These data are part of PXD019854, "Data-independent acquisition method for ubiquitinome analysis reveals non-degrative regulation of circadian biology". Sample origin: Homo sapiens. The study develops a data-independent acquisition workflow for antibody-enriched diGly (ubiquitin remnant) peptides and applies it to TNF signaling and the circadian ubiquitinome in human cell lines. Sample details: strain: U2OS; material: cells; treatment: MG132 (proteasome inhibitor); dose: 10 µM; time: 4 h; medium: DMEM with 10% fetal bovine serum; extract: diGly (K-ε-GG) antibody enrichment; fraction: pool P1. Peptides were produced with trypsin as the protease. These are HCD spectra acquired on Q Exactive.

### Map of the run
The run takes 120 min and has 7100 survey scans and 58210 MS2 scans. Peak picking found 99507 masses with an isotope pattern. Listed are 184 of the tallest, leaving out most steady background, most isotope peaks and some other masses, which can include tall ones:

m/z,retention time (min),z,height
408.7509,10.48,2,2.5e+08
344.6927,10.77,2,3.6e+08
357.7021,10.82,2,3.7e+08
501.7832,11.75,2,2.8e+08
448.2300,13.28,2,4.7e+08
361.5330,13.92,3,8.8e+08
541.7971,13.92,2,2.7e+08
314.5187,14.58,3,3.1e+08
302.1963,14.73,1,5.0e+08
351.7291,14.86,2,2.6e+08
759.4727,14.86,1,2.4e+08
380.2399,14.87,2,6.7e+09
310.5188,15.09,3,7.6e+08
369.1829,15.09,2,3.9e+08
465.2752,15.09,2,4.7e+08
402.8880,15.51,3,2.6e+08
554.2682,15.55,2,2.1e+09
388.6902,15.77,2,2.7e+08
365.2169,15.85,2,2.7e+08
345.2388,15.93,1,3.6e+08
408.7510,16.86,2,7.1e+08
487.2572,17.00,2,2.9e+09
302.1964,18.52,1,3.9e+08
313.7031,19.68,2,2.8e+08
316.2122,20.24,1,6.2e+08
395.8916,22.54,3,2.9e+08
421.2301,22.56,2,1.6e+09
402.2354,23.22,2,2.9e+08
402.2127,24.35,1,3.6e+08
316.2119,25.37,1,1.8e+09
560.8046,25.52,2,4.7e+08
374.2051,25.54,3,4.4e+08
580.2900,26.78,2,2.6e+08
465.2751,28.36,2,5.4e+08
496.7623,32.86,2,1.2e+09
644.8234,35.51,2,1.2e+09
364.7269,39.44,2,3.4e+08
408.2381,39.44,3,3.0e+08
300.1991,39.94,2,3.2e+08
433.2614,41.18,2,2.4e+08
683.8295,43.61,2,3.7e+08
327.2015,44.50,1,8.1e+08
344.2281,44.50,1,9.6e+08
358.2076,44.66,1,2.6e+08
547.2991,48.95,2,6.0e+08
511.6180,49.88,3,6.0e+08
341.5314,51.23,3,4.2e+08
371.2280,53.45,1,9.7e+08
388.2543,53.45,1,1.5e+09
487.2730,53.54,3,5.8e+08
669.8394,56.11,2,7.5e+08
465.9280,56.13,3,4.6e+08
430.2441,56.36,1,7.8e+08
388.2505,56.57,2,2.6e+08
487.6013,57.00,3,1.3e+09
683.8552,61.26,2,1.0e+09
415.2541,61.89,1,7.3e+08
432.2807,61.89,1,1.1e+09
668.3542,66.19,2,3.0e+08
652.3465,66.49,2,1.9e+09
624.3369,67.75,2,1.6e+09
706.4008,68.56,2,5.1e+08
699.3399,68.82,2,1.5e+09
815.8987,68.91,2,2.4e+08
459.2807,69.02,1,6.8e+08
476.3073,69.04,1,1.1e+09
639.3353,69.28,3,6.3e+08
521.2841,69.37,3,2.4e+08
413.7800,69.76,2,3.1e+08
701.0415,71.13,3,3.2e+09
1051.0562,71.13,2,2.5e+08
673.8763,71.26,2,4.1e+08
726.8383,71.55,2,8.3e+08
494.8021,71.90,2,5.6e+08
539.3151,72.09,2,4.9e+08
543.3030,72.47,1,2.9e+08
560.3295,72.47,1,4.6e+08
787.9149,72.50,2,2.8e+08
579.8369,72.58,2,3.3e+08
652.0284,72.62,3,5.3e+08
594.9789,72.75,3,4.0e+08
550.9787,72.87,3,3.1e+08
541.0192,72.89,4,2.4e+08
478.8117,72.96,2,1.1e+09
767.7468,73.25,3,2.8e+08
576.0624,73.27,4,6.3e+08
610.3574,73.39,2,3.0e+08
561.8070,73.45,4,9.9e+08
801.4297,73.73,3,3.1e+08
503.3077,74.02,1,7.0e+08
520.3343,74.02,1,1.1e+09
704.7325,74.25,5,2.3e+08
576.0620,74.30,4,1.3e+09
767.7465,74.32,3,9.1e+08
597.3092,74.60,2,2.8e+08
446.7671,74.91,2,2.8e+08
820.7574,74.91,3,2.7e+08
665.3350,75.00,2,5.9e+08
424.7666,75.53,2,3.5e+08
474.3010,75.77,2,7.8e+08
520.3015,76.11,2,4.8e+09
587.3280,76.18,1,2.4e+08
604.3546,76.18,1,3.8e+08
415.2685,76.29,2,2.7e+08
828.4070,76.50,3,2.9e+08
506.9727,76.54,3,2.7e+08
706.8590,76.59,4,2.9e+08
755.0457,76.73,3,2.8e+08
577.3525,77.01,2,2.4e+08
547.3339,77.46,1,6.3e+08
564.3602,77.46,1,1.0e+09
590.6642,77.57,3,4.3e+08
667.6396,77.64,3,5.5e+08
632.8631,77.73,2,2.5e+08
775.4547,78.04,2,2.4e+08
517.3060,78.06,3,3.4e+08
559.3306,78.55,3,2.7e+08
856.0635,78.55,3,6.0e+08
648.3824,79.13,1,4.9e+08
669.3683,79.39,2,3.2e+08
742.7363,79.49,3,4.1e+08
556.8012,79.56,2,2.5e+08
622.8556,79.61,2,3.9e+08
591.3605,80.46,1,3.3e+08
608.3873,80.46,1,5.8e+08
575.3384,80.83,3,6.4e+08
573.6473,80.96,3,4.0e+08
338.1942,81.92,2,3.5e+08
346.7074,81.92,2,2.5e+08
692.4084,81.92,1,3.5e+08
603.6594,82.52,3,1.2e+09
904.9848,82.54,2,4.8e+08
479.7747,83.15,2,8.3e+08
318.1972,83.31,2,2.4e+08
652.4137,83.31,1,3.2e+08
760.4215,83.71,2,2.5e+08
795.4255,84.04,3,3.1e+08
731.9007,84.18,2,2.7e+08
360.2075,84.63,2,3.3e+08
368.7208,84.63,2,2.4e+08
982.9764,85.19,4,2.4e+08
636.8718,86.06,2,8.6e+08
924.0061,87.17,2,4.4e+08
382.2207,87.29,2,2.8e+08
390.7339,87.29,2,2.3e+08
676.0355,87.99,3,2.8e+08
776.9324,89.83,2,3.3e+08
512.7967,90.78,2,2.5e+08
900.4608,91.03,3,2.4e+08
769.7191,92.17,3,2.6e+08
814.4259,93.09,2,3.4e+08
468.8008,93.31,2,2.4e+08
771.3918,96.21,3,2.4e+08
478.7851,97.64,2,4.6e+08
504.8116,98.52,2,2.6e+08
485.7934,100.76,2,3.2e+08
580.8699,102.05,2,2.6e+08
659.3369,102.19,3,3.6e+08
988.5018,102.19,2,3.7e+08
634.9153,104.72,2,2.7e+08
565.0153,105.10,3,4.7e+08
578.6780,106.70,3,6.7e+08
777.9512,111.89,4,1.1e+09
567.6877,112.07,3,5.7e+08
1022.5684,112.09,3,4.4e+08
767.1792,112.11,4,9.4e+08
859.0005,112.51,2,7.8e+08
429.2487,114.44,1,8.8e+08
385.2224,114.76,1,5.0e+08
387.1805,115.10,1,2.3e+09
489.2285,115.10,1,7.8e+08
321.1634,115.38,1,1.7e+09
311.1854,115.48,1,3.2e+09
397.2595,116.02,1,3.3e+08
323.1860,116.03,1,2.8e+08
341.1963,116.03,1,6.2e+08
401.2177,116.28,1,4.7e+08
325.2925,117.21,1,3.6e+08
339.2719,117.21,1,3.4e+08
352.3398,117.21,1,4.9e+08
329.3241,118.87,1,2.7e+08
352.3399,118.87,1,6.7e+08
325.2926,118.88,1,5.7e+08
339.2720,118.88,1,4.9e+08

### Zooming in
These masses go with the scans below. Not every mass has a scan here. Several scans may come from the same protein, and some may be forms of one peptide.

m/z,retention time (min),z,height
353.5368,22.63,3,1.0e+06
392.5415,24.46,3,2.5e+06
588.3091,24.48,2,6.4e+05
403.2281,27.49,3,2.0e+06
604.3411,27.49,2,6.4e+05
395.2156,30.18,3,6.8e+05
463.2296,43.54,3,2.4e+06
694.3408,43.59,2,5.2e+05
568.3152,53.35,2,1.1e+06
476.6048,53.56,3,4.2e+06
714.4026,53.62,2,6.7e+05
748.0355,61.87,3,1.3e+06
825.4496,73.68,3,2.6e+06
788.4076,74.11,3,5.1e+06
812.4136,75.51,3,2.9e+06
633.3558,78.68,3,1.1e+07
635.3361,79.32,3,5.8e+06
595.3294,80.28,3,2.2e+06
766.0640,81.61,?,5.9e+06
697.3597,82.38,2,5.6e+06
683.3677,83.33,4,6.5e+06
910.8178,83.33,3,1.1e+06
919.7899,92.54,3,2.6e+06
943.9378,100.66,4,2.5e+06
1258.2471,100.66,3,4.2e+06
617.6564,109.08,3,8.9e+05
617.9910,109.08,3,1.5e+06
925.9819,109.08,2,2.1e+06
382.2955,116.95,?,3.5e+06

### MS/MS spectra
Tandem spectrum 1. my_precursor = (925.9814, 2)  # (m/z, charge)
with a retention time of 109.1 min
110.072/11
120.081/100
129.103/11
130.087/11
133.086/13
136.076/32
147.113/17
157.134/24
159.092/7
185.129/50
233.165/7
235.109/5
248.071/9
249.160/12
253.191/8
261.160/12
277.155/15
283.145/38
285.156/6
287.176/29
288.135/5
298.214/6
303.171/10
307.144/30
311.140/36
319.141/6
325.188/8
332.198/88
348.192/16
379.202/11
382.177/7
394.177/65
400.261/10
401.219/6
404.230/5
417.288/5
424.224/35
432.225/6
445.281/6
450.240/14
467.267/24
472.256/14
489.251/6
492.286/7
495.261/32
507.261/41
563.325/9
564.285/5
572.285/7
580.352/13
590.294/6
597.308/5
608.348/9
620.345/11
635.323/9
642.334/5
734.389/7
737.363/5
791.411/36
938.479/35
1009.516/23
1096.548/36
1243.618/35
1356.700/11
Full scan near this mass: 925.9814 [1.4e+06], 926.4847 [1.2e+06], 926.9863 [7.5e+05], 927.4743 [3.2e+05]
Annotation: y1 +K at 147.113; y2 +C[Carbamidomethyl] at 307.144; y3 +S at 394.177; y4 +L at 507.261; y5 +I at 620.345; y6 +N at 734.389; y7 +G at 791.411; y8 +F at 938.479; y9 +A at 1009.516; y10 +S at 1096.548; y11 +F at 1243.618; y12 +L at 1356.700; b2 +AL at 185.129; b3 +F at 332.198; b4 +Y at 495.261; b5 +L at 608.348; y1-H2O at 129.103; y1-NH3 at 130.087; y4-H2O at 489.251; a2 at 157.134; a4 at 467.267; a5 at 580.352; int(LF-CO) at 233.165; int(FS) at 235.109; int(SC[Carbamidomethyl]) at 248.071; int(YL-CO) at 249.160; int(LF) at 261.160; int(YL) at 277.155; int(FY-CO) at 283.145; int(GNI) at 285.156; int(FY) at 311.140; int(FGN) at 319.141; int(LFS) at 348.192; int(LFY) at 424.224; int(FGNI) at 432.225; imm(F) at 120.081; imm(Y) at 136.076
ID: ALFYLFSAFGNILSC[Carbamidomethyl]K
Conf.: very strong
From: Polyadenylate-binding protein 5 (PABPC5, Q96DU9)

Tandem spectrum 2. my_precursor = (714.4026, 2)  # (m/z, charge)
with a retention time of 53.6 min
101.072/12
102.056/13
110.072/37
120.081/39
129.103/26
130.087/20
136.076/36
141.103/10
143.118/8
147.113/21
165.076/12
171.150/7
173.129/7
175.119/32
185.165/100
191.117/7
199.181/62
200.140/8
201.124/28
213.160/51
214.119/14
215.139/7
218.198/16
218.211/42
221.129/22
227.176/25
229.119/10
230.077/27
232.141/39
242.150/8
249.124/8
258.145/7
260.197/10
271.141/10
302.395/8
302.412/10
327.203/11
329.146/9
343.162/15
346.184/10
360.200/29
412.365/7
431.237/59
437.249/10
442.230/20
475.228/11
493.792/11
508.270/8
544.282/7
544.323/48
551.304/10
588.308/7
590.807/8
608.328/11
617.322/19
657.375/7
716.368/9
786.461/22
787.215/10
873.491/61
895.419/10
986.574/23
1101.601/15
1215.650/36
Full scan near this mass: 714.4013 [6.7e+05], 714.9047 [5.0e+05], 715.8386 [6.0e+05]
Annotation: y1 +R at 175.119; y2 +G at 232.141; y3 +Q at 360.200; y4 +A at 431.237; y5 +I at 544.323; y6 +K[GG] at 786.461; y7 +S at 873.491; y7++ at 437.249; y8 +L at 986.574; y8++ at 493.792; y9 +D at 1101.601; y9++ at 551.304; y10 +N at 1215.650; y10++ at 608.328; b2 +LV at 213.160; b3 +N at 327.203; b4 +D at 442.230; a2 at 185.165; int(LS-CO) at 173.129; int(LS) at 201.124; int(VN) at 214.119; int(DL) at 229.119; int(ND) at 230.077; int(VND) at 329.146; int(NDL) at 343.162; imm(Q) at 101.072
ID: LVNDLSK[GG]IAQGR
Conf.: very strong
From: Brefeldin A-inhibited guanine nucleotide-exchange protein 1 (ARFGEF1, Q9Y6D6) (or a close relative)

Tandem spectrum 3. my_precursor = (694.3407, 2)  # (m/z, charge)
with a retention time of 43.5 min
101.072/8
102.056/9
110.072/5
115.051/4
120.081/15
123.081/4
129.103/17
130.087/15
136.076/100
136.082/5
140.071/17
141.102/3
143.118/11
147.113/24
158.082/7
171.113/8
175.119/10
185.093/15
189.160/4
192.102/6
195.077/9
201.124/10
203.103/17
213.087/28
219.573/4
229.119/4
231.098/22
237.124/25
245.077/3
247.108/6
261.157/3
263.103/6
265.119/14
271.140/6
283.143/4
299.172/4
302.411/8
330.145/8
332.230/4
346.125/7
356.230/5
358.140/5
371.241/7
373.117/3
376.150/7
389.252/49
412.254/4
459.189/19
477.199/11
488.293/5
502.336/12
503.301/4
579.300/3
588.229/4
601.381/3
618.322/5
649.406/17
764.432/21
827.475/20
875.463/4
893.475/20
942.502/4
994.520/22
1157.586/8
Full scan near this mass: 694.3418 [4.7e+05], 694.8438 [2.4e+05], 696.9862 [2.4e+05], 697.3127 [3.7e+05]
Annotation: y1 +K at 147.113; y2 +K[GG] at 389.252; y3 +I at 502.336; y4 +F at 649.406; y5 +D at 764.432; y6 +E at 893.475; y7 +T at 994.520; y8 +Y at 1157.586; y8++ at 579.300; b2 +ET at 231.098; y1-H2O at 129.103; y1-NH3 at 130.087; y2-H2O at 371.241; y6-H2O at 875.463; b2-H2O at 213.087; b3-H2O at 376.150; b4-H2O at 477.199; a1 at 102.056; a2 at 203.103; int(TY-CO) at 237.124; int(ED) at 245.077; int(TY-H2O) at 247.108; int(DF) at 263.103; int(TY) at 265.119; int(TED) at 346.125; int(IK[GG]) at 356.230; int(FIK[GG]) at 503.301; int(DFIK[GG]) at 618.322; imm(F) at 120.081; imm(Y) at 136.076
ID: ETYTEDFIK[GG]K
Conf.: very strong
From: Small ribosomal subunit protein uS9m (MRPS9, P82933)

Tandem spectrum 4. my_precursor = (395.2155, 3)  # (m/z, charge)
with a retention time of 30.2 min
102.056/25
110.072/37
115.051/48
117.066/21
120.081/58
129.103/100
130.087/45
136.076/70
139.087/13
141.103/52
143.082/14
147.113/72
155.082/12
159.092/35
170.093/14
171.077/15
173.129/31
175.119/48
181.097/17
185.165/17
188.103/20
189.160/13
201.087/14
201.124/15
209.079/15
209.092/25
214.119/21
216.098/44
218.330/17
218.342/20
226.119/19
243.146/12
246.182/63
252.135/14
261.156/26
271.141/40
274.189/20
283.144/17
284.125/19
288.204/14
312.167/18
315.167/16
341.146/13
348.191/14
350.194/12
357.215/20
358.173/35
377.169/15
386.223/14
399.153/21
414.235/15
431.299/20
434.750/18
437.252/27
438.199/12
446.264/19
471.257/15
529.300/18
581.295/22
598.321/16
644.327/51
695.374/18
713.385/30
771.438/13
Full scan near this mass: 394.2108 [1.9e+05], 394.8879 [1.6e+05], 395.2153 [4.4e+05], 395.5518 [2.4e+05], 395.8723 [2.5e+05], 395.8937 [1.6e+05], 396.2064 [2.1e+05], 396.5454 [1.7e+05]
Annotation: y1 +K at 147.113; y5 at 529.300; y9++ at 471.257; b3++ +K[GG]PS at 214.119; y1-H2O at 129.103; y1-NH3 at 130.087; imm(E) at 102.056
ID: K[GG]PSVEVADPK
Conf.: very weak
From: Gamma-aminobutyric acid receptor subunit gamma-1 (GABRG1, Q8N1C3), if the peptide is right

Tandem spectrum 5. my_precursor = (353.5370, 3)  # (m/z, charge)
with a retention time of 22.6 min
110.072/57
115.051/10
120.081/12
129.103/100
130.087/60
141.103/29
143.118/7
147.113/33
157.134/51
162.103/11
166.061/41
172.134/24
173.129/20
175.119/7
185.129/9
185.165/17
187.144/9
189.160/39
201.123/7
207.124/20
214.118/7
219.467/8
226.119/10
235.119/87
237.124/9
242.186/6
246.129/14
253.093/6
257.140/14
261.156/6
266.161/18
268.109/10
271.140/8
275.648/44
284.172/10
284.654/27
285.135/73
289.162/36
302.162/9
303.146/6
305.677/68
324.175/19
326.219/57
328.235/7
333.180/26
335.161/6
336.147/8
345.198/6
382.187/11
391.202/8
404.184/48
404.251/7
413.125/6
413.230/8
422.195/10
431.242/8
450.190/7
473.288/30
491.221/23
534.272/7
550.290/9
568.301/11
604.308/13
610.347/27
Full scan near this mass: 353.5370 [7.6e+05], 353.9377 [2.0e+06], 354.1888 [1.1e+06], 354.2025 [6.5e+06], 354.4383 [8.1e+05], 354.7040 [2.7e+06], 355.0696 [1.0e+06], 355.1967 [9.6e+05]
Annotation: y1 +R at 175.119; y2 +N at 289.162; y3 +D at 404.184; y4 +S at 491.221; y5 +I at 604.308; a2 at 185.165
ID: VLK[GG]ISDNR
Conf.: moderate
From: Brefeldin A-inhibited guanine nucleotide-exchange protein 1 (ARFGEF1, Q9Y6D6), if the peptide is right

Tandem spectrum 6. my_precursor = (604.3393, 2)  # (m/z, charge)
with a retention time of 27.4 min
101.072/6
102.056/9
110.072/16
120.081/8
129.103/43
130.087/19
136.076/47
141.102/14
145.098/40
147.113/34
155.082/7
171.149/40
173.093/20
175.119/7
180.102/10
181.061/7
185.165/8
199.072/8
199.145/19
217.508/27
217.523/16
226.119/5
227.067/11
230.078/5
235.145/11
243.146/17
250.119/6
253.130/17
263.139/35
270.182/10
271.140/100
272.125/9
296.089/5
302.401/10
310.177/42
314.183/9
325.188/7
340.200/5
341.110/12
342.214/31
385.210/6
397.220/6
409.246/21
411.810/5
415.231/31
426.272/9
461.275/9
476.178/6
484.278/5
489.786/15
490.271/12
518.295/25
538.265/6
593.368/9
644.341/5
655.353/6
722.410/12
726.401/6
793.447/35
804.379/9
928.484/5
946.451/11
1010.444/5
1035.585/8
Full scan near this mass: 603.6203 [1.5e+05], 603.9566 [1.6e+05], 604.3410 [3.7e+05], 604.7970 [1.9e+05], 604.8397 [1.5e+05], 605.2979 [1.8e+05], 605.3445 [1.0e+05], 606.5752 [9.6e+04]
Annotation: y1 +K at 147.113; y2 +Y at 310.177; y3 +V at 409.246; y5 +AI at 593.368; y6 +E at 722.410; y7 +A at 793.447; y8 +K[GG] at 1035.585; y8++ at 518.295; b2 +TA at 173.093; b3 +K[GG] at 415.231; y1-H2O at 129.103; y1-NH3 at 130.087; b2-H2O at 155.082; a2 at 145.098; int(AEA) at 272.125; int(AEAI) at 385.210; imm(E) at 102.056; imm(Y) at 136.076
ID: TAK[GG]AEAIVYK
Conf.: very strong
From: Small ribosomal subunit protein uS9m (MRPS9, P82933)

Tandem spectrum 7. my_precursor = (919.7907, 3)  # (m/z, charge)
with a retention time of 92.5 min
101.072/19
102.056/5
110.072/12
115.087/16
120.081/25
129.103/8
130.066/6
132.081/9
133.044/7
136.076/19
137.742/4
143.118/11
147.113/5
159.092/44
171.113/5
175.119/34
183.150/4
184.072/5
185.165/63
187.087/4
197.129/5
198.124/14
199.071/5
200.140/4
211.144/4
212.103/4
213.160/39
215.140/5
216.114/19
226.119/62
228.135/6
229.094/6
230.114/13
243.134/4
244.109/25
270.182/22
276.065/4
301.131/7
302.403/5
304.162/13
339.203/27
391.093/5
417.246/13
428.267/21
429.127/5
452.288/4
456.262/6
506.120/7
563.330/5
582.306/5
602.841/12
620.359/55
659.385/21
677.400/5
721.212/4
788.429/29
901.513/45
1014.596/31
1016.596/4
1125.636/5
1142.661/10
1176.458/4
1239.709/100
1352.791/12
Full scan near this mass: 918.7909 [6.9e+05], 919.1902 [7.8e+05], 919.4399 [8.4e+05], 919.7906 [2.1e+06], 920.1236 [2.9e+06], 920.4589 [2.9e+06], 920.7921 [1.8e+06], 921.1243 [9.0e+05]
Annotation: y1 +R at 175.119; y2 +E at 304.162; y3 +L at 417.246; y4 +K[GG] at 659.385; y5 +E at 788.429; y6 +L at 901.513; y7 +I at 1014.596; y8 +Q at 1142.661; y9 +P at 1239.709; y9++ at 620.359; y10 +L at 1352.791; b2 +VL at 213.160; b3 +G at 270.182; b4 +W at 456.262; b11 at 1176.458; y8-NH3 at 1125.636; b6-H2O at 582.306; a2 at 185.165; a4 at 428.267; int(LG-CO) at 143.118; int(LG) at 171.113; int(LP-CO) at 183.150; int(PQ-CO) at 198.124; int(LP) at 211.144; int(TQ-H2O) at 212.103; int(LE-CO) at 215.140; int(GW-CO) at 216.114; int(PQ) at 226.119; int(TQ) at 230.114; int(LE) at 243.134; int(GW) at 244.109; int(C[Carbamidomethyl]D) at 276.065; int(GWG) at 301.131; int(QLP) at 339.203; int(C[Carbamidomethyl]DD) at 391.093; int(LPQI) at 452.288; int(C[Carbamidomethyl]DDD) at 506.120; imm(Q) at 101.072; imm(E) at 102.056; imm(C(cam)) at 133.044; imm(W) at 159.092
ID: VLGWGSAC[Carbamidomethyl]DDDTQLPQILEK[GG]LER
Conf.: very strong
From: Diacylglycerol kinase delta (DGKD, Q16760)

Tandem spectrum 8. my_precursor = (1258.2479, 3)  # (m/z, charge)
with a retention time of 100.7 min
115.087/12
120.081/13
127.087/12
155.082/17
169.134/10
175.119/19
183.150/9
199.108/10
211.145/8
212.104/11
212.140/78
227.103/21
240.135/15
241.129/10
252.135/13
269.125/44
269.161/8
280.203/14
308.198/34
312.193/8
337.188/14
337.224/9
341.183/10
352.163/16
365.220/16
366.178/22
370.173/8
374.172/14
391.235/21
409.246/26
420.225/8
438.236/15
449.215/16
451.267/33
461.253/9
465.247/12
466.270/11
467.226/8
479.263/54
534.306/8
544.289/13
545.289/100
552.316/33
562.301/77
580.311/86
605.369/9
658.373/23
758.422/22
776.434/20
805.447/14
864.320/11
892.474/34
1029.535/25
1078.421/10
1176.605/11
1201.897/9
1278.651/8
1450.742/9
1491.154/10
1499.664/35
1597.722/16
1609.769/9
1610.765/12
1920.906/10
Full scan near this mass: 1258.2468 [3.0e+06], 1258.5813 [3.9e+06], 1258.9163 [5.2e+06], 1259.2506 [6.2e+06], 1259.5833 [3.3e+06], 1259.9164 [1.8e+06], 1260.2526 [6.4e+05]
Annotation: y1 +R at 175.119; y4 +PLC[Carbamidomethyl] at 545.289; y5 +L at 658.373; y6 +F at 805.447; y7 +S at 892.474; y8 +H at 1029.535; y9 +F at 1176.605; y13 at 1609.769; b4 at 269.125; b5 +P at 366.178; b6 +L at 479.263; b7 +T at 580.311; b9 +PV at 776.434; b6-H2O at 461.253; b7-H2O at 562.301; b9-H2O at 758.422; a4 at 241.129; a6 at 451.267; a7 at 552.316; int(GP-CO) at 127.087; int(GP) at 155.082; int(PL-CO) at 183.150; int(TP) at 199.108; int(PL) at 211.145; int(GGP) at 212.104; int(PE) at 227.103; int(GPP) at 252.135; int(PPL) at 308.198; int(PLT) at 312.193; int(GPPL) at 365.220; int(PEF) at 374.172; int(PPLT) at 409.246; int(PPLTPV) at 605.369; imm(F) at 120.081; y13 iso1 at 1610.765
ID: GGGPPLTPVPEFC[Carbamidomethyl]TNDVDFYC[Carbamidomethyl]ATTFHSFLPLC[Carbamidomethyl]R
Conf.: strong
From: Beta-1,3-glucosyltransferase (B3GLCT, Q6Y288)

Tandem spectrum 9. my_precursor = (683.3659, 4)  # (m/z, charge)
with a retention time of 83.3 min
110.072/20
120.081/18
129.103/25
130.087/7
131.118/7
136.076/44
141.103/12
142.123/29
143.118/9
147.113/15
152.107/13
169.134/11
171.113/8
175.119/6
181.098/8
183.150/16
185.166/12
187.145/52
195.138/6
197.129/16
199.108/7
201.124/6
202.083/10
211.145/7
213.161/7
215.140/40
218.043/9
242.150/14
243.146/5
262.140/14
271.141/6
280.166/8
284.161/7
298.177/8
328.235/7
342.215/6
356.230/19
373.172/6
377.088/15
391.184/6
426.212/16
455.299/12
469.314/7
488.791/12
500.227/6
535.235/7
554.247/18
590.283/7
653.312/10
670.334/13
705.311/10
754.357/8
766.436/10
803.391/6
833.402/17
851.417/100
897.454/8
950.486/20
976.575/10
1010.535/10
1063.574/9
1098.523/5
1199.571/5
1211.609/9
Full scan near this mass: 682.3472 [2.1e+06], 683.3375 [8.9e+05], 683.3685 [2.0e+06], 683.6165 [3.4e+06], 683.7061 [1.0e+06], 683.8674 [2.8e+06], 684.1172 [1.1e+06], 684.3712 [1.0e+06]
Annotation: y1 +K at 147.113; y2 +D at 262.140; y3 +E at 391.184; y4 +Y at 554.247; y5 +V at 653.312; y6 +T at 754.357; y7 +P at 851.417; y7++ at 426.212; y8 +V at 950.486; y9 +I at 1063.574; y12++ +ILK[GG] at 766.436; b2 +LT at 215.140; b11 at 1199.571; y1-H2O at 129.103; y1-NH3 at 130.087; y3-H2O at 373.172; y7-H2O at 833.402; b2-H2O at 197.129; b3-H2O at 284.161; a2 at 187.145; int(PT-CO) at 171.113; int(PT-H2O) at 181.098; int(PL-CO) at 183.150; int(IV-CO) at 185.166; int(PT) at 199.108; int(TV) at 201.124; int(SN) at 202.083; int(PL) at 211.145; int(IV) at 213.161; int(VPT-H2O) at 280.166; int(VPT) at 298.177; int(LK[GG]-CO) at 328.235; int(LK[GG]) at 356.230; int(K[GG]IV) at 455.299; int(ILK[GG]) at 469.314; int(PTVYE) at 590.283; int(PTVYED) at 705.311; imm(H) at 110.072; imm(Y) at 136.076
ID: LTSNPLASHDYILK[GG]IVPTVYEDK
Conf.: very strong
From: Endoplasmic reticulum-Golgi intermediate compartment protein 1 (ERGIC1, Q969X5)

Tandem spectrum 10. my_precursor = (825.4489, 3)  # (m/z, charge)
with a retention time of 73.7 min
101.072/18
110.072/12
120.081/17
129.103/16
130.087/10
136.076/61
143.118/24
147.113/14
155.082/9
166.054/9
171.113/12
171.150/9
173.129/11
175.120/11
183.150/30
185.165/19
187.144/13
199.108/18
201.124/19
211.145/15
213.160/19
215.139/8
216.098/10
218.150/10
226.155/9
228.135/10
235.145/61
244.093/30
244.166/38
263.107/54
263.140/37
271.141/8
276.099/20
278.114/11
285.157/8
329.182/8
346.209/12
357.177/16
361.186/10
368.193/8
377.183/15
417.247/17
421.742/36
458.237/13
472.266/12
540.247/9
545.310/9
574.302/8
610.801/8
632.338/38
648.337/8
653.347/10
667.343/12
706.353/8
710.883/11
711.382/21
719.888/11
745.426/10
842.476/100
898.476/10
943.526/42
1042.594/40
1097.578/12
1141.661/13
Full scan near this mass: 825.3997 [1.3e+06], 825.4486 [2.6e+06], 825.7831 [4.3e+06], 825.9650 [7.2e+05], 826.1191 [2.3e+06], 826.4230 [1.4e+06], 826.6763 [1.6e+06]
Annotation: y1 +K at 147.113; y2 +A at 218.150; y3 +Q at 346.209; y4 +A at 417.247; y5 +Q at 545.310; y6 +S at 632.338; y7 +I at 745.426; y8 +P at 842.476; y8++ at 421.742; y9 +T at 943.526; y9++ at 472.266; y10 +V at 1042.594; y11 +V at 1141.661; b2 +VY at 263.140; b3 +N at 377.183; b5 +SK[GG] at 706.353; b10++ at 610.801; b11++ +L at 667.343; y1-H2O at 129.103; y1-NH3 at 130.087; y2-NH3 at 201.124; y3-NH3 at 329.182; a2 at 235.145; int(GI-CO) at 143.118; int(GI) at 171.113; int(PI-CO) at 183.150; int(LV-CO) at 185.165; int(TP) at 199.108; int(PI) at 211.145; int(LV) at 213.160; int(SQ) at 216.098; int(DQ) at 244.093; int(AQA) at 271.141; int(YN) at 278.114; int(IDQ) at 357.177; imm(Q) at 101.072; imm(Y) at 136.076
ID: VYNSK[GG]TGIDQLVVTPISQAQAK
Conf.: very strong
From: ATP-dependent RNA helicase DHX8 (DHX8, Q14562)

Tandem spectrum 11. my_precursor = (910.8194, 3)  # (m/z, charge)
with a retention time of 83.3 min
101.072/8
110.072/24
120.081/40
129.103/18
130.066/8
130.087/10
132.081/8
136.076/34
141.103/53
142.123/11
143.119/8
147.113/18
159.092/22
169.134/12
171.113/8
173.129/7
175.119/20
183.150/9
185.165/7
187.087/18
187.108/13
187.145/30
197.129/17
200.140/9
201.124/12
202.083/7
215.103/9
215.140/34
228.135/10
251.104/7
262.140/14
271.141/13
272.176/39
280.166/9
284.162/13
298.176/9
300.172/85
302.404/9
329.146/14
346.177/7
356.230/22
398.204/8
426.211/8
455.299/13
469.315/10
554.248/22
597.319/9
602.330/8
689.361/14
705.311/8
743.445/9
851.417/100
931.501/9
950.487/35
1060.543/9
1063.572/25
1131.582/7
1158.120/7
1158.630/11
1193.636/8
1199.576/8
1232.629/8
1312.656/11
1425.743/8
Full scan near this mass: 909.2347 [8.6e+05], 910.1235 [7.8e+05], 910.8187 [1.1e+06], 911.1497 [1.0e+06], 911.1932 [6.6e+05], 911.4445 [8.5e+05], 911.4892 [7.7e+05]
The same neutral mass as scan 9, at another charge and at about the same time. Shared peaks include scan 9's b11, y1, y2, y4, y7, y7++, y8 and y9.
Annotation: y1 +K at 147.113; y2 +D at 262.140; y4 +YE at 554.248; y7 +PTV at 851.417; y7++ at 426.211; y8 +V at 950.487; y9 +I at 1063.572; y19++ at 1158.120; b2 +LT at 215.140; b11 at 1199.576; b12 +I at 1312.656; b13 +L at 1425.743; y1-H2O at 129.103; y1-NH3 at 130.087; b2-H2O at 197.129; b3-H2O at 284.162; b4-H2O at 398.204; a2 at 187.145; int(TV-CO) at 173.129; int(TV) at 201.124; int(SN) at 202.083; int(VPT-H2O) at 280.166; int(VPT) at 298.176; int(LK[GG]) at 356.230; int(K[GG]IV) at 455.299; int(ILK[GG]) at 469.315; int(PTVYED) at 705.311; imm(H) at 110.072; imm(Y) at 136.076; y19++ iso1 at 1158.630
ID: LTSNPLASHDYILK[GG]IVPTVYEDK
Conf.: very strong
From: Endoplasmic reticulum-Golgi intermediate compartment protein 1 (ERGIC1, Q969X5)

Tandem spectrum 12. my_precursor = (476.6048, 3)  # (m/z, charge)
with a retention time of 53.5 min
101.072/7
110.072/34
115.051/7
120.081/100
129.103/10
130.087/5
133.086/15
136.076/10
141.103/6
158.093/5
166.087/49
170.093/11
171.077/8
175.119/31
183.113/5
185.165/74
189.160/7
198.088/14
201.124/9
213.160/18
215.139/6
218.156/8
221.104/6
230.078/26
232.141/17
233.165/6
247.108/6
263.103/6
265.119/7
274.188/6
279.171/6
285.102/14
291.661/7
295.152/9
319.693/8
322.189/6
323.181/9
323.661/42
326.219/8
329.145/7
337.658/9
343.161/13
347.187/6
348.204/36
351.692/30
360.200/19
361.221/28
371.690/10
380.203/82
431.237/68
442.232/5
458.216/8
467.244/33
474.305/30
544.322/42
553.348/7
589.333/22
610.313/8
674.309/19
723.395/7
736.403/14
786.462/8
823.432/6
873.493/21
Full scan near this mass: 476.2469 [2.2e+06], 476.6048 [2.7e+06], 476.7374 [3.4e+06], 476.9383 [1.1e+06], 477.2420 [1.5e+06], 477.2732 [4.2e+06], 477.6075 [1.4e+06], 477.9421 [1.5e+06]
The same neutral mass as scan 2, in a different charge state and at about the same time. Shared peaks include that scan's b4, y1, y2, y3, y4, y5, y6 and y7.
Annotation: y1 +R at 175.119; y2 +G at 232.141; y3 +Q at 360.200; y4 +A at 431.237; y5 +I at 544.322; y6 +K[GG] at 786.462; y7 +S at 873.493; b2 +LV at 213.160; b4 +ND at 442.232; y1-NH3 at 158.093; a2 at 185.165; int(VND) at 329.145; int(NDL) at 343.161; imm(Q) at 101.072
ID: LVNDLSK[GG]IAQGR
Conf.: very strong
From: Brefeldin A-inhibited guanine nucleotide-exchange protein 1 (ARFGEF1, Q9Y6D6) (or a close relative)

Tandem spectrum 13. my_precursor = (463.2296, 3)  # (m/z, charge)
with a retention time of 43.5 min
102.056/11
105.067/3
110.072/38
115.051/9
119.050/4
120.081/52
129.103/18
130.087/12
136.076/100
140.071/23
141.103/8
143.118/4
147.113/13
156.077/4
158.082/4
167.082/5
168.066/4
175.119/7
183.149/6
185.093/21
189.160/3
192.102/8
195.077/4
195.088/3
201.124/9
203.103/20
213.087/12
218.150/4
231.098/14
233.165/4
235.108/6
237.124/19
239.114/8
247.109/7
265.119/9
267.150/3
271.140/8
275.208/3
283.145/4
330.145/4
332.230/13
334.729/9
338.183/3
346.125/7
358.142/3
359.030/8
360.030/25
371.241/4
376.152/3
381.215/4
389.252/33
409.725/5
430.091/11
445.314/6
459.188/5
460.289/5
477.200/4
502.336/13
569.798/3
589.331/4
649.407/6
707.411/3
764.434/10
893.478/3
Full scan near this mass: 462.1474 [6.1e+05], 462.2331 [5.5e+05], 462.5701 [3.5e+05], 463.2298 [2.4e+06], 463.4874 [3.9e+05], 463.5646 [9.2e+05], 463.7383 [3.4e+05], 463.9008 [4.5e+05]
Same neutral mass as scan 3, at another charge and at about the same time. Shared peaks include scan 3's b2, y1, y2, y3, y4, y5 and y6.
Annotation: y1 +K at 147.113; y2 +K[GG] at 389.252; y3 +I at 502.336; y4 +F at 649.407; y5 +D at 764.434; y6 +E at 893.478; b2 +ET at 231.098; y1-H2O at 129.103; y1-NH3 at 130.087; y2-H2O at 371.241; b2-H2O at 213.087; b3-H2O at 376.152; b4-H2O at 477.200; a1 at 102.056; a2 at 203.103; int(TY-CO) at 237.124; int(TY-H2O) at 247.109; int(TY) at 265.119; int(TED) at 346.125; imm(F) at 120.081; imm(Y) at 136.076
ID: ETYTEDFIK[GG]K
Conf.: very strong
From: Small ribosomal subunit protein uS9m (MRPS9, P82933)

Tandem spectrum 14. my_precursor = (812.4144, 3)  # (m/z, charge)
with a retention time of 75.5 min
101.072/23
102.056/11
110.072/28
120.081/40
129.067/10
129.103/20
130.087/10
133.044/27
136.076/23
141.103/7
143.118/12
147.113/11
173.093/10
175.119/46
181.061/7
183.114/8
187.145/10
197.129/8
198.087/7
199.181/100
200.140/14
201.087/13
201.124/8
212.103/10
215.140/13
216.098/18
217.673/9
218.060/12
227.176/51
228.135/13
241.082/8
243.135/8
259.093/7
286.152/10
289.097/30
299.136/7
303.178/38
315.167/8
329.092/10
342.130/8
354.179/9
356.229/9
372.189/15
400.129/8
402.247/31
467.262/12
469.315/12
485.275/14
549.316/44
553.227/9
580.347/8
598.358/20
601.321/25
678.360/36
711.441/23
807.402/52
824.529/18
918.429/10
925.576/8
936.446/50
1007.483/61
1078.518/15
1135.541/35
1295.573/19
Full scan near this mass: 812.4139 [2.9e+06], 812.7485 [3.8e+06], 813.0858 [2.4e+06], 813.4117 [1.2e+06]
Annotation: y1 +R at 175.119; y2 +Q at 303.178; y3 +V at 402.247; y4 +F at 549.316; y5 +E at 678.360; y6 +E at 807.402; y7 +E at 936.446; y8 +A at 1007.483; y9 +A at 1078.518; y10 +G at 1135.541; y11 +C[Carbamidomethyl] at 1295.573; b2 +LL at 227.176; b4 +EK[GG] at 598.358; b5 +L at 711.441; b6 +L at 824.529; b7 +T at 925.576; y2-NH3 at 286.152; y7-H2O at 918.429; b4-H2O at 580.347; a2 at 199.181; int(GA) at 129.067; int(AE-CO) at 173.093; int(LT-CO) at 187.145; int(LT-H2O) at 197.129; int(SQ-H2O) at 198.087; int(VQ-CO) at 200.140; int(AE) at 201.087; int(LT) at 215.140; int(SQ) at 216.098; int(C[Carbamidomethyl]G) at 218.060; int(VQ) at 228.135; int(EE-H2O) at 241.082; int(LE) at 243.135; int(EE) at 259.093; int(QC[Carbamidomethyl]) at 289.097; int(EK[GG]-H2O) at 354.179; int(K[GG]L) at 356.229; int(EK[GG]) at 372.189; int(LEK[GG]-H2O) at 467.262; int(K[GG]LL) at 469.315; int(LEK[GG]) at 485.275; imm(Q) at 101.072; imm(E) at 102.056; imm(F) at 120.081; imm(C(cam)) at 133.044
ID: LLEK[GG]LLTSQC[Carbamidomethyl]GAAEEEFVQR
Conf.: very strong
From: Small ribosomal subunit protein uS9m (MRPS9, P82933)

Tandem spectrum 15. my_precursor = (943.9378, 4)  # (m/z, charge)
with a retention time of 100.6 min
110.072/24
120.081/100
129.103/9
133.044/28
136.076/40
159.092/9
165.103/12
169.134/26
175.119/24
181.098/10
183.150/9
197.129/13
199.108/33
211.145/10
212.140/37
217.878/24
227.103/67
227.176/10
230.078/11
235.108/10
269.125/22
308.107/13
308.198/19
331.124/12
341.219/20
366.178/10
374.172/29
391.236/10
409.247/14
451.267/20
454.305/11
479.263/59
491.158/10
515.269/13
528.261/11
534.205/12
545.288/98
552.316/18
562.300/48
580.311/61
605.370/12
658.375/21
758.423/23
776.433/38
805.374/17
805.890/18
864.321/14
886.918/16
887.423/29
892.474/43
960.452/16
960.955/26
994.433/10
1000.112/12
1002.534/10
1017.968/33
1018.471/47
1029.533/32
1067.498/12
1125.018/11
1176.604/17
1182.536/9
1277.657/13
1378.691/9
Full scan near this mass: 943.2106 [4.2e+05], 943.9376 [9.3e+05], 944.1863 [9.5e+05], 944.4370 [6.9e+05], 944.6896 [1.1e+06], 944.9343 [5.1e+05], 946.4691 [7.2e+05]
The same neutral mass as scan 8, in a different charge state and at about the same time. The peaks in common include scan 8's b7, b9, y1, y4, y5, y7, y8 and y9.
Annotation: y1 +R at 175.119; y4 +PLC[Carbamidomethyl] at 545.288; y5 +L at 658.375; y7 +SF at 892.474; y8 +H at 1029.533; y8++ at 515.269; y9 +F at 1176.604; y10 +T at 1277.657; y11 +T at 1378.691; y14++ +YC[Carbamidomethyl]A at 886.918; y15++ +F at 960.452; y16++ +D at 1017.968; y17++ +V at 1067.498; y18++ +D at 1125.018; b4 at 269.125; b5 +P at 366.178; b6 +L at 479.263; b7 +T at 580.311; b9 +PV at 776.433; b11 +PE at 1002.534; y4-NH3 at 528.261; b7-H2O at 562.300; b9-H2O at 758.423; a6 at 451.267; a7 at 552.316; int(PV-CO) at 169.134; int(TP-H2O) at 181.098; int(PL-CO) at 183.150; int(PV) at 197.129; int(TP) at 199.108; int(PL) at 211.145; int(PE) at 227.103; int(ND) at 230.078; int(SF) at 235.108; int(FC[Carbamidomethyl]) at 308.107; int(PPL) at 308.198; int(TND) at 331.124; int(PEF) at 374.172; int(PPLT) at 409.247; int(C[Carbamidomethyl]TND) at 491.158; int(PEFC[Carbamidomethyl]) at 534.205; int(PPLTPV) at 605.370; imm(H) at 110.072; imm(F) at 120.081; imm(C(cam)) at 133.044; imm(Y) at 136.076; y14++ iso1 at 887.423; y15++ iso1 at 960.955; y16++ iso1 at 1018.471
ID: GGGPPLTPVPEFC[Carbamidomethyl]TNDVDFYC[Carbamidomethyl]ATTFHSFLPLC[Carbamidomethyl]R
Conf.: very strong
From: Beta-1,3-glucosyltransferase (B3GLCT, Q6Y288)

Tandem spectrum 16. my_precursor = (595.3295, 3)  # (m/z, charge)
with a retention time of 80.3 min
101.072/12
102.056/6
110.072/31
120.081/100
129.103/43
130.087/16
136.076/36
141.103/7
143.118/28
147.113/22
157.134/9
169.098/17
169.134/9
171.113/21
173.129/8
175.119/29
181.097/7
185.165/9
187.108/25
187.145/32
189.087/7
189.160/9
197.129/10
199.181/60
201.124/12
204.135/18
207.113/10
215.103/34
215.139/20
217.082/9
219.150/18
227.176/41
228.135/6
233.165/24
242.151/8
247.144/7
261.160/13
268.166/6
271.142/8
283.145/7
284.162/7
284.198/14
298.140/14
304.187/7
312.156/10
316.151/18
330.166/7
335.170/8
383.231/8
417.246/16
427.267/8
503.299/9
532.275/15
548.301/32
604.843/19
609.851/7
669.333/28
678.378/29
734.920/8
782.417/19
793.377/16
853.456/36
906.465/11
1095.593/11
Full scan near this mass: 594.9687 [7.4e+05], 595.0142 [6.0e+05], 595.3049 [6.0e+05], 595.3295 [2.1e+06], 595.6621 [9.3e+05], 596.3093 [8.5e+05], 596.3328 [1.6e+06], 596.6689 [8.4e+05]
Annotation: y1 +R at 175.119; y3 +LE at 417.246; y4 +D at 532.275; y5 +H at 669.333; y5++ at 335.170; y6 +I at 782.417; y7 +A at 853.456; y8 +K[GG] at 1095.593; y8++ at 548.301; y9++ +L at 604.843; y10++ +F at 678.378; y11++ +L at 734.920; b2 +VD at 215.103; b3 +T at 316.151; b3-H2O at 298.140; a2 at 187.108; int(TL-CO) at 187.145; int(DT-CO) at 189.087; int(TL-H2O) at 197.129; int(TL) at 215.139; int(DT) at 217.082; int(LF-CO) at 233.165; int(LF) at 261.160; int(DTL-H2O) at 312.156; int(DTL) at 330.166; int(LK[GG]A) at 427.267; int(FLK[GG]) at 503.299; imm(E) at 102.056; imm(H) at 110.072; imm(F) at 120.081
ID: VDTLFLK[GG]AIHDLER
Conf.: very strong
From: Nucleosome assembly protein 1-like 3 (NAP1L3, Q99457)

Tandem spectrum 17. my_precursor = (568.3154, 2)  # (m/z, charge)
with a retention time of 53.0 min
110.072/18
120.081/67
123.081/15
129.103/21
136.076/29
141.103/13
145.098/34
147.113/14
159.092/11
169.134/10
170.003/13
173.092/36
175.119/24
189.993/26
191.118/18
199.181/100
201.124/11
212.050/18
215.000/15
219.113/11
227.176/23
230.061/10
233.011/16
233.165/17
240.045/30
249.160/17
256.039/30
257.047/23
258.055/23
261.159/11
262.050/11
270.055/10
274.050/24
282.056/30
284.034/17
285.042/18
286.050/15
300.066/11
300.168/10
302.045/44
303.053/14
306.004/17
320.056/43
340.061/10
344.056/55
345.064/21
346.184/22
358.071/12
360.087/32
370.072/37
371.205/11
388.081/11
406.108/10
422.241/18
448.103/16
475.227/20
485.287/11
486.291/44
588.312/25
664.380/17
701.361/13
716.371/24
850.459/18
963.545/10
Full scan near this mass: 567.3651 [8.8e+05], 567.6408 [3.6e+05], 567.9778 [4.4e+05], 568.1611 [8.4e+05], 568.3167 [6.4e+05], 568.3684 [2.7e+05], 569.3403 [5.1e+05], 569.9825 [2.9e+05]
Annotation: y1 +K at 147.113; y4 +AGF at 422.241; y5 +K[GG] at 664.380; y6 +W at 850.459; y7 +L at 963.545; b2 +TA at 173.092; y1-H2O at 129.103; a2 at 145.098; imm(F) at 120.081; imm(W) at 159.092
ID: TALWK[GG]AGFK
Conf.: very strong
From: Brefeldin A-inhibited guanine nucleotide-exchange protein 1 (ARFGEF1, Q9Y6D6)

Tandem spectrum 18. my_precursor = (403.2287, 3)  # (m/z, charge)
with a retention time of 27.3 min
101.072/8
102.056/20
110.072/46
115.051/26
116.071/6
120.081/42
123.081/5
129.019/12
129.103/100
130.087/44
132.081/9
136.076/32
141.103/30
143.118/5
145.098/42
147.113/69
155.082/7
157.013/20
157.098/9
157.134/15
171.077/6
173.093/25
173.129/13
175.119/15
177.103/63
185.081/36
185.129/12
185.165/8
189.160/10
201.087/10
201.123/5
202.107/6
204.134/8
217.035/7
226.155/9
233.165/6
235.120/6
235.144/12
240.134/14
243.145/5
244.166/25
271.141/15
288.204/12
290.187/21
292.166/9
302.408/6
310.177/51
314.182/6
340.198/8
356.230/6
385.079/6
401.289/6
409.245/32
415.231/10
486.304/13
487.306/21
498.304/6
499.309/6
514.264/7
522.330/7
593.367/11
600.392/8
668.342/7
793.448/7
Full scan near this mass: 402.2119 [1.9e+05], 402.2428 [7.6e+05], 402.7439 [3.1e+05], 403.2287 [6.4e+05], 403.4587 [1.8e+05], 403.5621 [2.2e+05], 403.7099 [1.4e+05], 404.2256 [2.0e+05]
The same neutral mass as scan 6, at another charge and at about the same time. The peaks in common include scan 6's b2, b3, y1, y2, y3, y5 and y7.
Annotation: y1 +K at 147.113; y2 +Y at 310.177; y3 +V at 409.245; y4 +I at 522.330; y5 +A at 593.367; y7 +AE at 793.448; b2 +TA at 173.093; b3 +K[GG] at 415.231; y1-H2O at 129.103; y1-NH3 at 130.087; y2-H2O at 292.166; b2-H2O at 155.082; b6-H2O at 668.342; a2 at 145.098; int(AK[GG]AE) at 514.264; imm(E) at 102.056; imm(Y) at 136.076
ID: TAK[GG]AEAIVYK
Conf.: very strong
From: Small ribosomal subunit protein uS9m (MRPS9, P82933)

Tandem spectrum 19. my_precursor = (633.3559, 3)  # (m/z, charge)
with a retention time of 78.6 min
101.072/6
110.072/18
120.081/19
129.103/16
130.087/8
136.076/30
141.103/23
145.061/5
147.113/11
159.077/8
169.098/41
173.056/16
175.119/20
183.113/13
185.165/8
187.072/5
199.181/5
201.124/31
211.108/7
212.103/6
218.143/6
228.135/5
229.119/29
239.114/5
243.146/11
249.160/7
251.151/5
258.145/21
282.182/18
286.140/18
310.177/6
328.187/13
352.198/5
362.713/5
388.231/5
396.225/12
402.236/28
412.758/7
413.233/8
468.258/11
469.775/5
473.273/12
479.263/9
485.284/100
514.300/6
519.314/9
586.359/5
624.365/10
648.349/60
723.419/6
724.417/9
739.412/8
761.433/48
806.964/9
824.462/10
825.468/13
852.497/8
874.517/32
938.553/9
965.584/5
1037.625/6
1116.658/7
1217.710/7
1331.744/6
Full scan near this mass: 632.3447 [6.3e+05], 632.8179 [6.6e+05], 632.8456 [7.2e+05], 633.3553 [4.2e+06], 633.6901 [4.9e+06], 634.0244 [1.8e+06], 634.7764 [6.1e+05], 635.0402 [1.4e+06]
Annotation: y1 +R at 175.119; y3 +NV at 388.231; y4 +P at 485.284; y4++ at 243.146; y5 +Y at 648.349; y6 +L at 761.433; y7 +I at 874.517; y8 +K[GG] at 1116.658; y9 +T at 1217.710; y10 +N at 1331.744; y13++ +PAL at 806.964; b2 +DG at 173.056; b3 +L at 286.140; y4-NH3 at 468.258; a2 at 145.061; a3 at 258.145; int(PA-CO) at 141.103; int(PA) at 169.098; int(PN) at 212.103; int(LN) at 228.135; int(LPA) at 282.182; int(PALN) at 396.225; int(PALNTK[GG]) at 739.412; imm(Y) at 136.076
ID: DGLPALNTK[GG]ILYPNVR
Conf.: very strong
From: Diacylglycerol kinase delta (DGKD, Q16760)

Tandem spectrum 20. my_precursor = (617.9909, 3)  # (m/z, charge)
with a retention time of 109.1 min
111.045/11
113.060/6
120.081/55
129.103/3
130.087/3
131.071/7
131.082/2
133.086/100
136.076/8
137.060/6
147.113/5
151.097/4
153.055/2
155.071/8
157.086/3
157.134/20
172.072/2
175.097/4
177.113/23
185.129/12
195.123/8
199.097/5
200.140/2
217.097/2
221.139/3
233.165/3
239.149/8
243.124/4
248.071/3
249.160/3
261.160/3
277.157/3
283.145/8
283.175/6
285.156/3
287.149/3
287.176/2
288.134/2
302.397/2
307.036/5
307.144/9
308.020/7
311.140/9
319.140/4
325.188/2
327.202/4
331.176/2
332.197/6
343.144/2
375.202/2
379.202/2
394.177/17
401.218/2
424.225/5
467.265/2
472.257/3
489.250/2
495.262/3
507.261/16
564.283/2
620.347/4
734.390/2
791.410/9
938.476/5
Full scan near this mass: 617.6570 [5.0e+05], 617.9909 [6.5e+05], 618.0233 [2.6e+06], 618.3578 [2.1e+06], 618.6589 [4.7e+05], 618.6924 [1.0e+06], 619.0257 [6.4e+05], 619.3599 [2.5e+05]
Annotation: y1 +K at 147.113; y2 +C[Carbamidomethyl] at 307.144; y3 +S at 394.177; y4 +L at 507.261; y5 +I at 620.347; y6 +N at 734.390; y7 +G at 791.410; y8 +F at 938.476; b2 +AL at 185.129; b3 +F at 332.197; b4 +Y at 495.262; y1-H2O at 129.103; y1-NH3 at 130.087; y4-H2O at 489.250; a2 at 157.134; a4 at 467.265; int(GNI) at 285.156; int(FGN) at 319.140; int(LFY) at 424.225; imm(F) at 120.081; imm(Y) at 136.076
ID: ALFYLFSAFGNILSC[Carbamidomethyl]K selected as M+1
Conf.: very strong
From: Polyadenylate-binding protein 5 (PABPC5, Q96DU9)

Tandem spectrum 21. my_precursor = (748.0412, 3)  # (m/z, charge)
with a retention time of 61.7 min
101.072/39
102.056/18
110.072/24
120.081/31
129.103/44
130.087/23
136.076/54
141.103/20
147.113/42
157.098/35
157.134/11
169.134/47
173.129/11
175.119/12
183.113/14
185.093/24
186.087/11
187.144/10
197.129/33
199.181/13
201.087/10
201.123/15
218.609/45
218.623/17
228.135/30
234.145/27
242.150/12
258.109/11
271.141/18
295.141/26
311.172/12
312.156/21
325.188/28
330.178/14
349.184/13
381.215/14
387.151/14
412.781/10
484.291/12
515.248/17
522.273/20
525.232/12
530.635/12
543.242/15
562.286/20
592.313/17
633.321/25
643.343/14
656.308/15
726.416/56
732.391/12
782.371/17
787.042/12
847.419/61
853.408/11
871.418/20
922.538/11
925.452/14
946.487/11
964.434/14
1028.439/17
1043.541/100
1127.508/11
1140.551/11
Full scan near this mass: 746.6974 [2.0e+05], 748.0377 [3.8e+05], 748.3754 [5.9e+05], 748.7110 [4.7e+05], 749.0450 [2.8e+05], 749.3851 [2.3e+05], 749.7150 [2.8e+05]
Annotation: y1 +K at 147.113; y2 +S at 234.145; y3 +F at 381.215; y6 +GM[Oxidation]A at 656.308; y9 +DEQ at 1028.439; b3 +K[GG]QL at 484.291; b5 +IE at 726.416; b7 +PV at 922.538; y1-H2O at 129.103; y1-NH3 at 130.087; y6-CH4SO at 592.313; y9-CH4SO at 964.434; y10-CH4SO at 1127.508; int(PVQ) at 325.188; imm(Q) at 101.072; imm(E) at 102.056; imm(F) at 120.081; imm(Y) at 136.076
ID: K[GG]QLIEPVQYDEQGM[Oxidation]AFSK selected as M+1
Conf.: strong
From: Small ribosomal subunit protein uS9m (MRPS9, P82933)

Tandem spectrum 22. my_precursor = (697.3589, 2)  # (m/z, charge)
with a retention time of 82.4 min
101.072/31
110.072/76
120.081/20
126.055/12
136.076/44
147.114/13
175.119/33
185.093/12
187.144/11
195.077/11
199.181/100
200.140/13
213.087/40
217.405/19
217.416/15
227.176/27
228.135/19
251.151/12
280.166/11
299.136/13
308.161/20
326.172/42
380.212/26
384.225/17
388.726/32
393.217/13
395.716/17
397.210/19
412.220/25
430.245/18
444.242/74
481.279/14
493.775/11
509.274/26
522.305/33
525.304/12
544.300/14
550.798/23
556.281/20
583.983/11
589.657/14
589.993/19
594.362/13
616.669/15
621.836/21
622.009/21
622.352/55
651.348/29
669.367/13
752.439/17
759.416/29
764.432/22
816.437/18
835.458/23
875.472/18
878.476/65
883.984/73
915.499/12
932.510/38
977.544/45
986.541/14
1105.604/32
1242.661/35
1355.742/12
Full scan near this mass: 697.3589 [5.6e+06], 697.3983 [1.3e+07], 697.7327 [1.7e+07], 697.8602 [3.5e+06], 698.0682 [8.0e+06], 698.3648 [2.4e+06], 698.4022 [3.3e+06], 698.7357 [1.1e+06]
Annotation: y1 +K at 147.114; y3 +M[Oxidation]V at 393.217; y4 +Y at 556.281; y5 +I at 669.367; y6 +F at 816.437; y6-CH4SO at 752.439; y7-CH4SO at 915.499; y8-CH4SO at 986.541; b2-H2O at 213.087; b3-H2O at 326.172; b4-H2O at 397.210; imm(F) at 120.081; imm(Y) at 136.076
ID: ETLAYFIYM[Oxidation]VK
Conf.: strong
From: Histone deacetylase complex subunit SAP30L (SAP30L, Q9HAJ7)
Probably mixed in: IIPPGSGIIHQVNLEYLAR (3+, m/z 697.40): y1 at 175.119; b2 at 227.176; y4 at 522.305; y5 at 651.348; y6 at 764.432; y7 at 878.476; y8 at 977.544; y9 at 1105.604; y10 at 1242.661; y11 at 1355.742

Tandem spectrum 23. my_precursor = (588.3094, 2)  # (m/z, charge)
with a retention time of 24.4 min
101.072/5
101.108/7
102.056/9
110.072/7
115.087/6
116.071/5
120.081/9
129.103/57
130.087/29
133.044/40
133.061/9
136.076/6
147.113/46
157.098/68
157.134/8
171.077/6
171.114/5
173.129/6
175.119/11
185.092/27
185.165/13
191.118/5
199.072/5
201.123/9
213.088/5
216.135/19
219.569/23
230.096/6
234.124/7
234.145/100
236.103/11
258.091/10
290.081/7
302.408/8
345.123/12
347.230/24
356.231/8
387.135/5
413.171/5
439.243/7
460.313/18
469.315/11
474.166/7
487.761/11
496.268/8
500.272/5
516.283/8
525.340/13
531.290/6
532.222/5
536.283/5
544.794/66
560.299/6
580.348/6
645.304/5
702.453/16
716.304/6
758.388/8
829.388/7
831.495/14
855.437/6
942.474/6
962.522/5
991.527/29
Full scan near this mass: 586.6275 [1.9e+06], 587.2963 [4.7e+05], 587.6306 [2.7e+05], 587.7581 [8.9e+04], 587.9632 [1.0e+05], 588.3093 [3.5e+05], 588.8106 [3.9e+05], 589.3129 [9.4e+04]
Annotation: y1 +K at 147.113; y2 +S at 234.145; y3 +I at 347.230; y4 +L at 460.313; y5 +K[GG] at 702.453; y6 +E at 831.495; y7 +C[Carbamidomethyl] at 991.527; y7++ at 496.268; y8++ +P at 544.794; b2 +SP at 185.092; b3 +C[Carbamidomethyl] at 345.123; b4 +E at 474.166; b5 +K[GG] at 716.304; b6 +L at 829.388; b7 +I at 942.474; y1-H2O at 129.103; y1-NH3 at 130.087; y2-H2O at 216.135; y8-NH3++ at 536.283; a2 at 157.098; int(IS-CO) at 173.129; int(IS) at 201.123; int(PC[Carbamidomethyl]-CO) at 230.096; int(PC[Carbamidomethyl]) at 258.091; int(C[Carbamidomethyl]E) at 290.081; int(K[GG]L) at 356.231; int(PC[Carbamidomethyl]E) at 387.135; int(K[GG]LI) at 469.315; int(C[Carbamidomethyl]EK[GG]) at 532.222; int(C[Carbamidomethyl]EK[GG]L) at 645.304; int(PC[Carbamidomethyl]EK[GG]LI) at 855.437; imm(K) at 101.108; imm(E) at 102.056; imm(C(cam)) at 133.044
ID: SPC[Carbamidomethyl]EK[GG]LISK
Conf.: very strong
From: Diacylglycerol kinase delta (DGKD, Q16760)

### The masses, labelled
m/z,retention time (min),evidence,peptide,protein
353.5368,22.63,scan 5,VLK[GG]ISDNR (uncertain),"ARFGEF1, if the peptide is right"
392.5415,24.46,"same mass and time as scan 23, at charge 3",SPC[Carbamidomethyl]EK[GG]LISK,DGKD
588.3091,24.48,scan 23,SPC[Carbamidomethyl]EK[GG]LISK,DGKD
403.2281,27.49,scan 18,TAK[GG]AEAIVYK,MRPS9
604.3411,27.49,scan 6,TAK[GG]AEAIVYK,MRPS9
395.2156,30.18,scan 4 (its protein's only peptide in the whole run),K[GG]PSVEVADPK (only a guess),"GABRG1, if the peptide is right (rests on one peptide)"
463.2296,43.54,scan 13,ETYTEDFIK[GG]K,MRPS9
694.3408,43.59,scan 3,ETYTEDFIK[GG]K,MRPS9
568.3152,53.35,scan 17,TALWK[GG]AGFK,ARFGEF1
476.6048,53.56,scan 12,LVNDLSK[GG]IAQGR,ARFGEF1 (or a close relative)
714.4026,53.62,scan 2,LVNDLSK[GG]IAQGR,ARFGEF1 (or a close relative)
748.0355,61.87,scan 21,K[GG]QLIEPVQYDEQGM[Oxidation]AFSK selected as M+1,MRPS9
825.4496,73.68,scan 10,VYNSK[GG]TGIDQLVVTPISQAQAK,DHX8
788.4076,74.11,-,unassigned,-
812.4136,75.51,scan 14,LLEK[GG]LLTSQC[Carbamidomethyl]GAAEEEFVQR,MRPS9
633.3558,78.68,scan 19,DGLPALNTK[GG]ILYPNVR,DGKD
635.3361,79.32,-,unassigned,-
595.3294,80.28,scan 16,VDTLFLK[GG]AIHDLER,NAP1L3
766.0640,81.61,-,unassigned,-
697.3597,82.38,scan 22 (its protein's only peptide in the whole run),ETLAYFIYM[Oxidation]VK,SAP30L (rests on one peptide)
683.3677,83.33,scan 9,LTSNPLASHDYILK[GG]IVPTVYEDK,ERGIC1
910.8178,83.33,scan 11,LTSNPLASHDYILK[GG]IVPTVYEDK,ERGIC1
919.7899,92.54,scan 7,VLGWGSAC[Carbamidomethyl]DDDTQLPQILEK[GG]LER,DGKD
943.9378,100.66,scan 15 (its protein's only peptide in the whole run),GGGPPLTPVPEFC[Carbamidomethyl]TNDVDFYC[Carbamidomethyl]ATTFHSFLPLC[Carbamidomethyl]R,B3GLCT (rests on one peptide)
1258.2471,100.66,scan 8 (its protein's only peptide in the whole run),GGGPPLTPVPEFC[Carbamidomethyl]TNDVDFYC[Carbamidomethyl]ATTFHSFLPLC[Carbamidomethyl]R,B3GLCT (rests on one peptide)
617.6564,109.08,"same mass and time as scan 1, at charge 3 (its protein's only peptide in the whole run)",ALFYLFSAFGNILSC[Carbamidomethyl]K,PABPC5 (rests on one peptide)
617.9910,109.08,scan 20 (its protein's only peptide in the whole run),ALFYLFSAFGNILSC[Carbamidomethyl]K selected as M+1,PABPC5 (rests on one peptide)
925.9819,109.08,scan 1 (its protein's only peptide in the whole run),ALFYLFSAFGNILSC[Carbamidomethyl]K,PABPC5 (rests on one peptide)
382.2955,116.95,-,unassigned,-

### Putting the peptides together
- Scans 2, 12 and 17: 2 peptides of Brefeldin A-inhibited guanine nucleotide-exchange protein 1 (ARFGEF1, Q9Y6D6). These scans cover residues 582-593 and 1704-1712 of its 1849 residues. 1 of the peptides could also come from a close relative. Scan 5 may belong here too.
- Scans 3, 6, 13, 14, 18 and 21: 4 peptides of Small ribosomal subunit protein uS9m (MRPS9, P82933). These scans cover residues 67-76, 224-243, 254-271 and 278-287 of its 396 residues.
- Scans 7, 19 and 23: 3 peptides of Diacylglycerol kinase delta (DGKD, Q16760). These scans cover residues 415-437, 683-691 and 710-725 of its 1214 residues.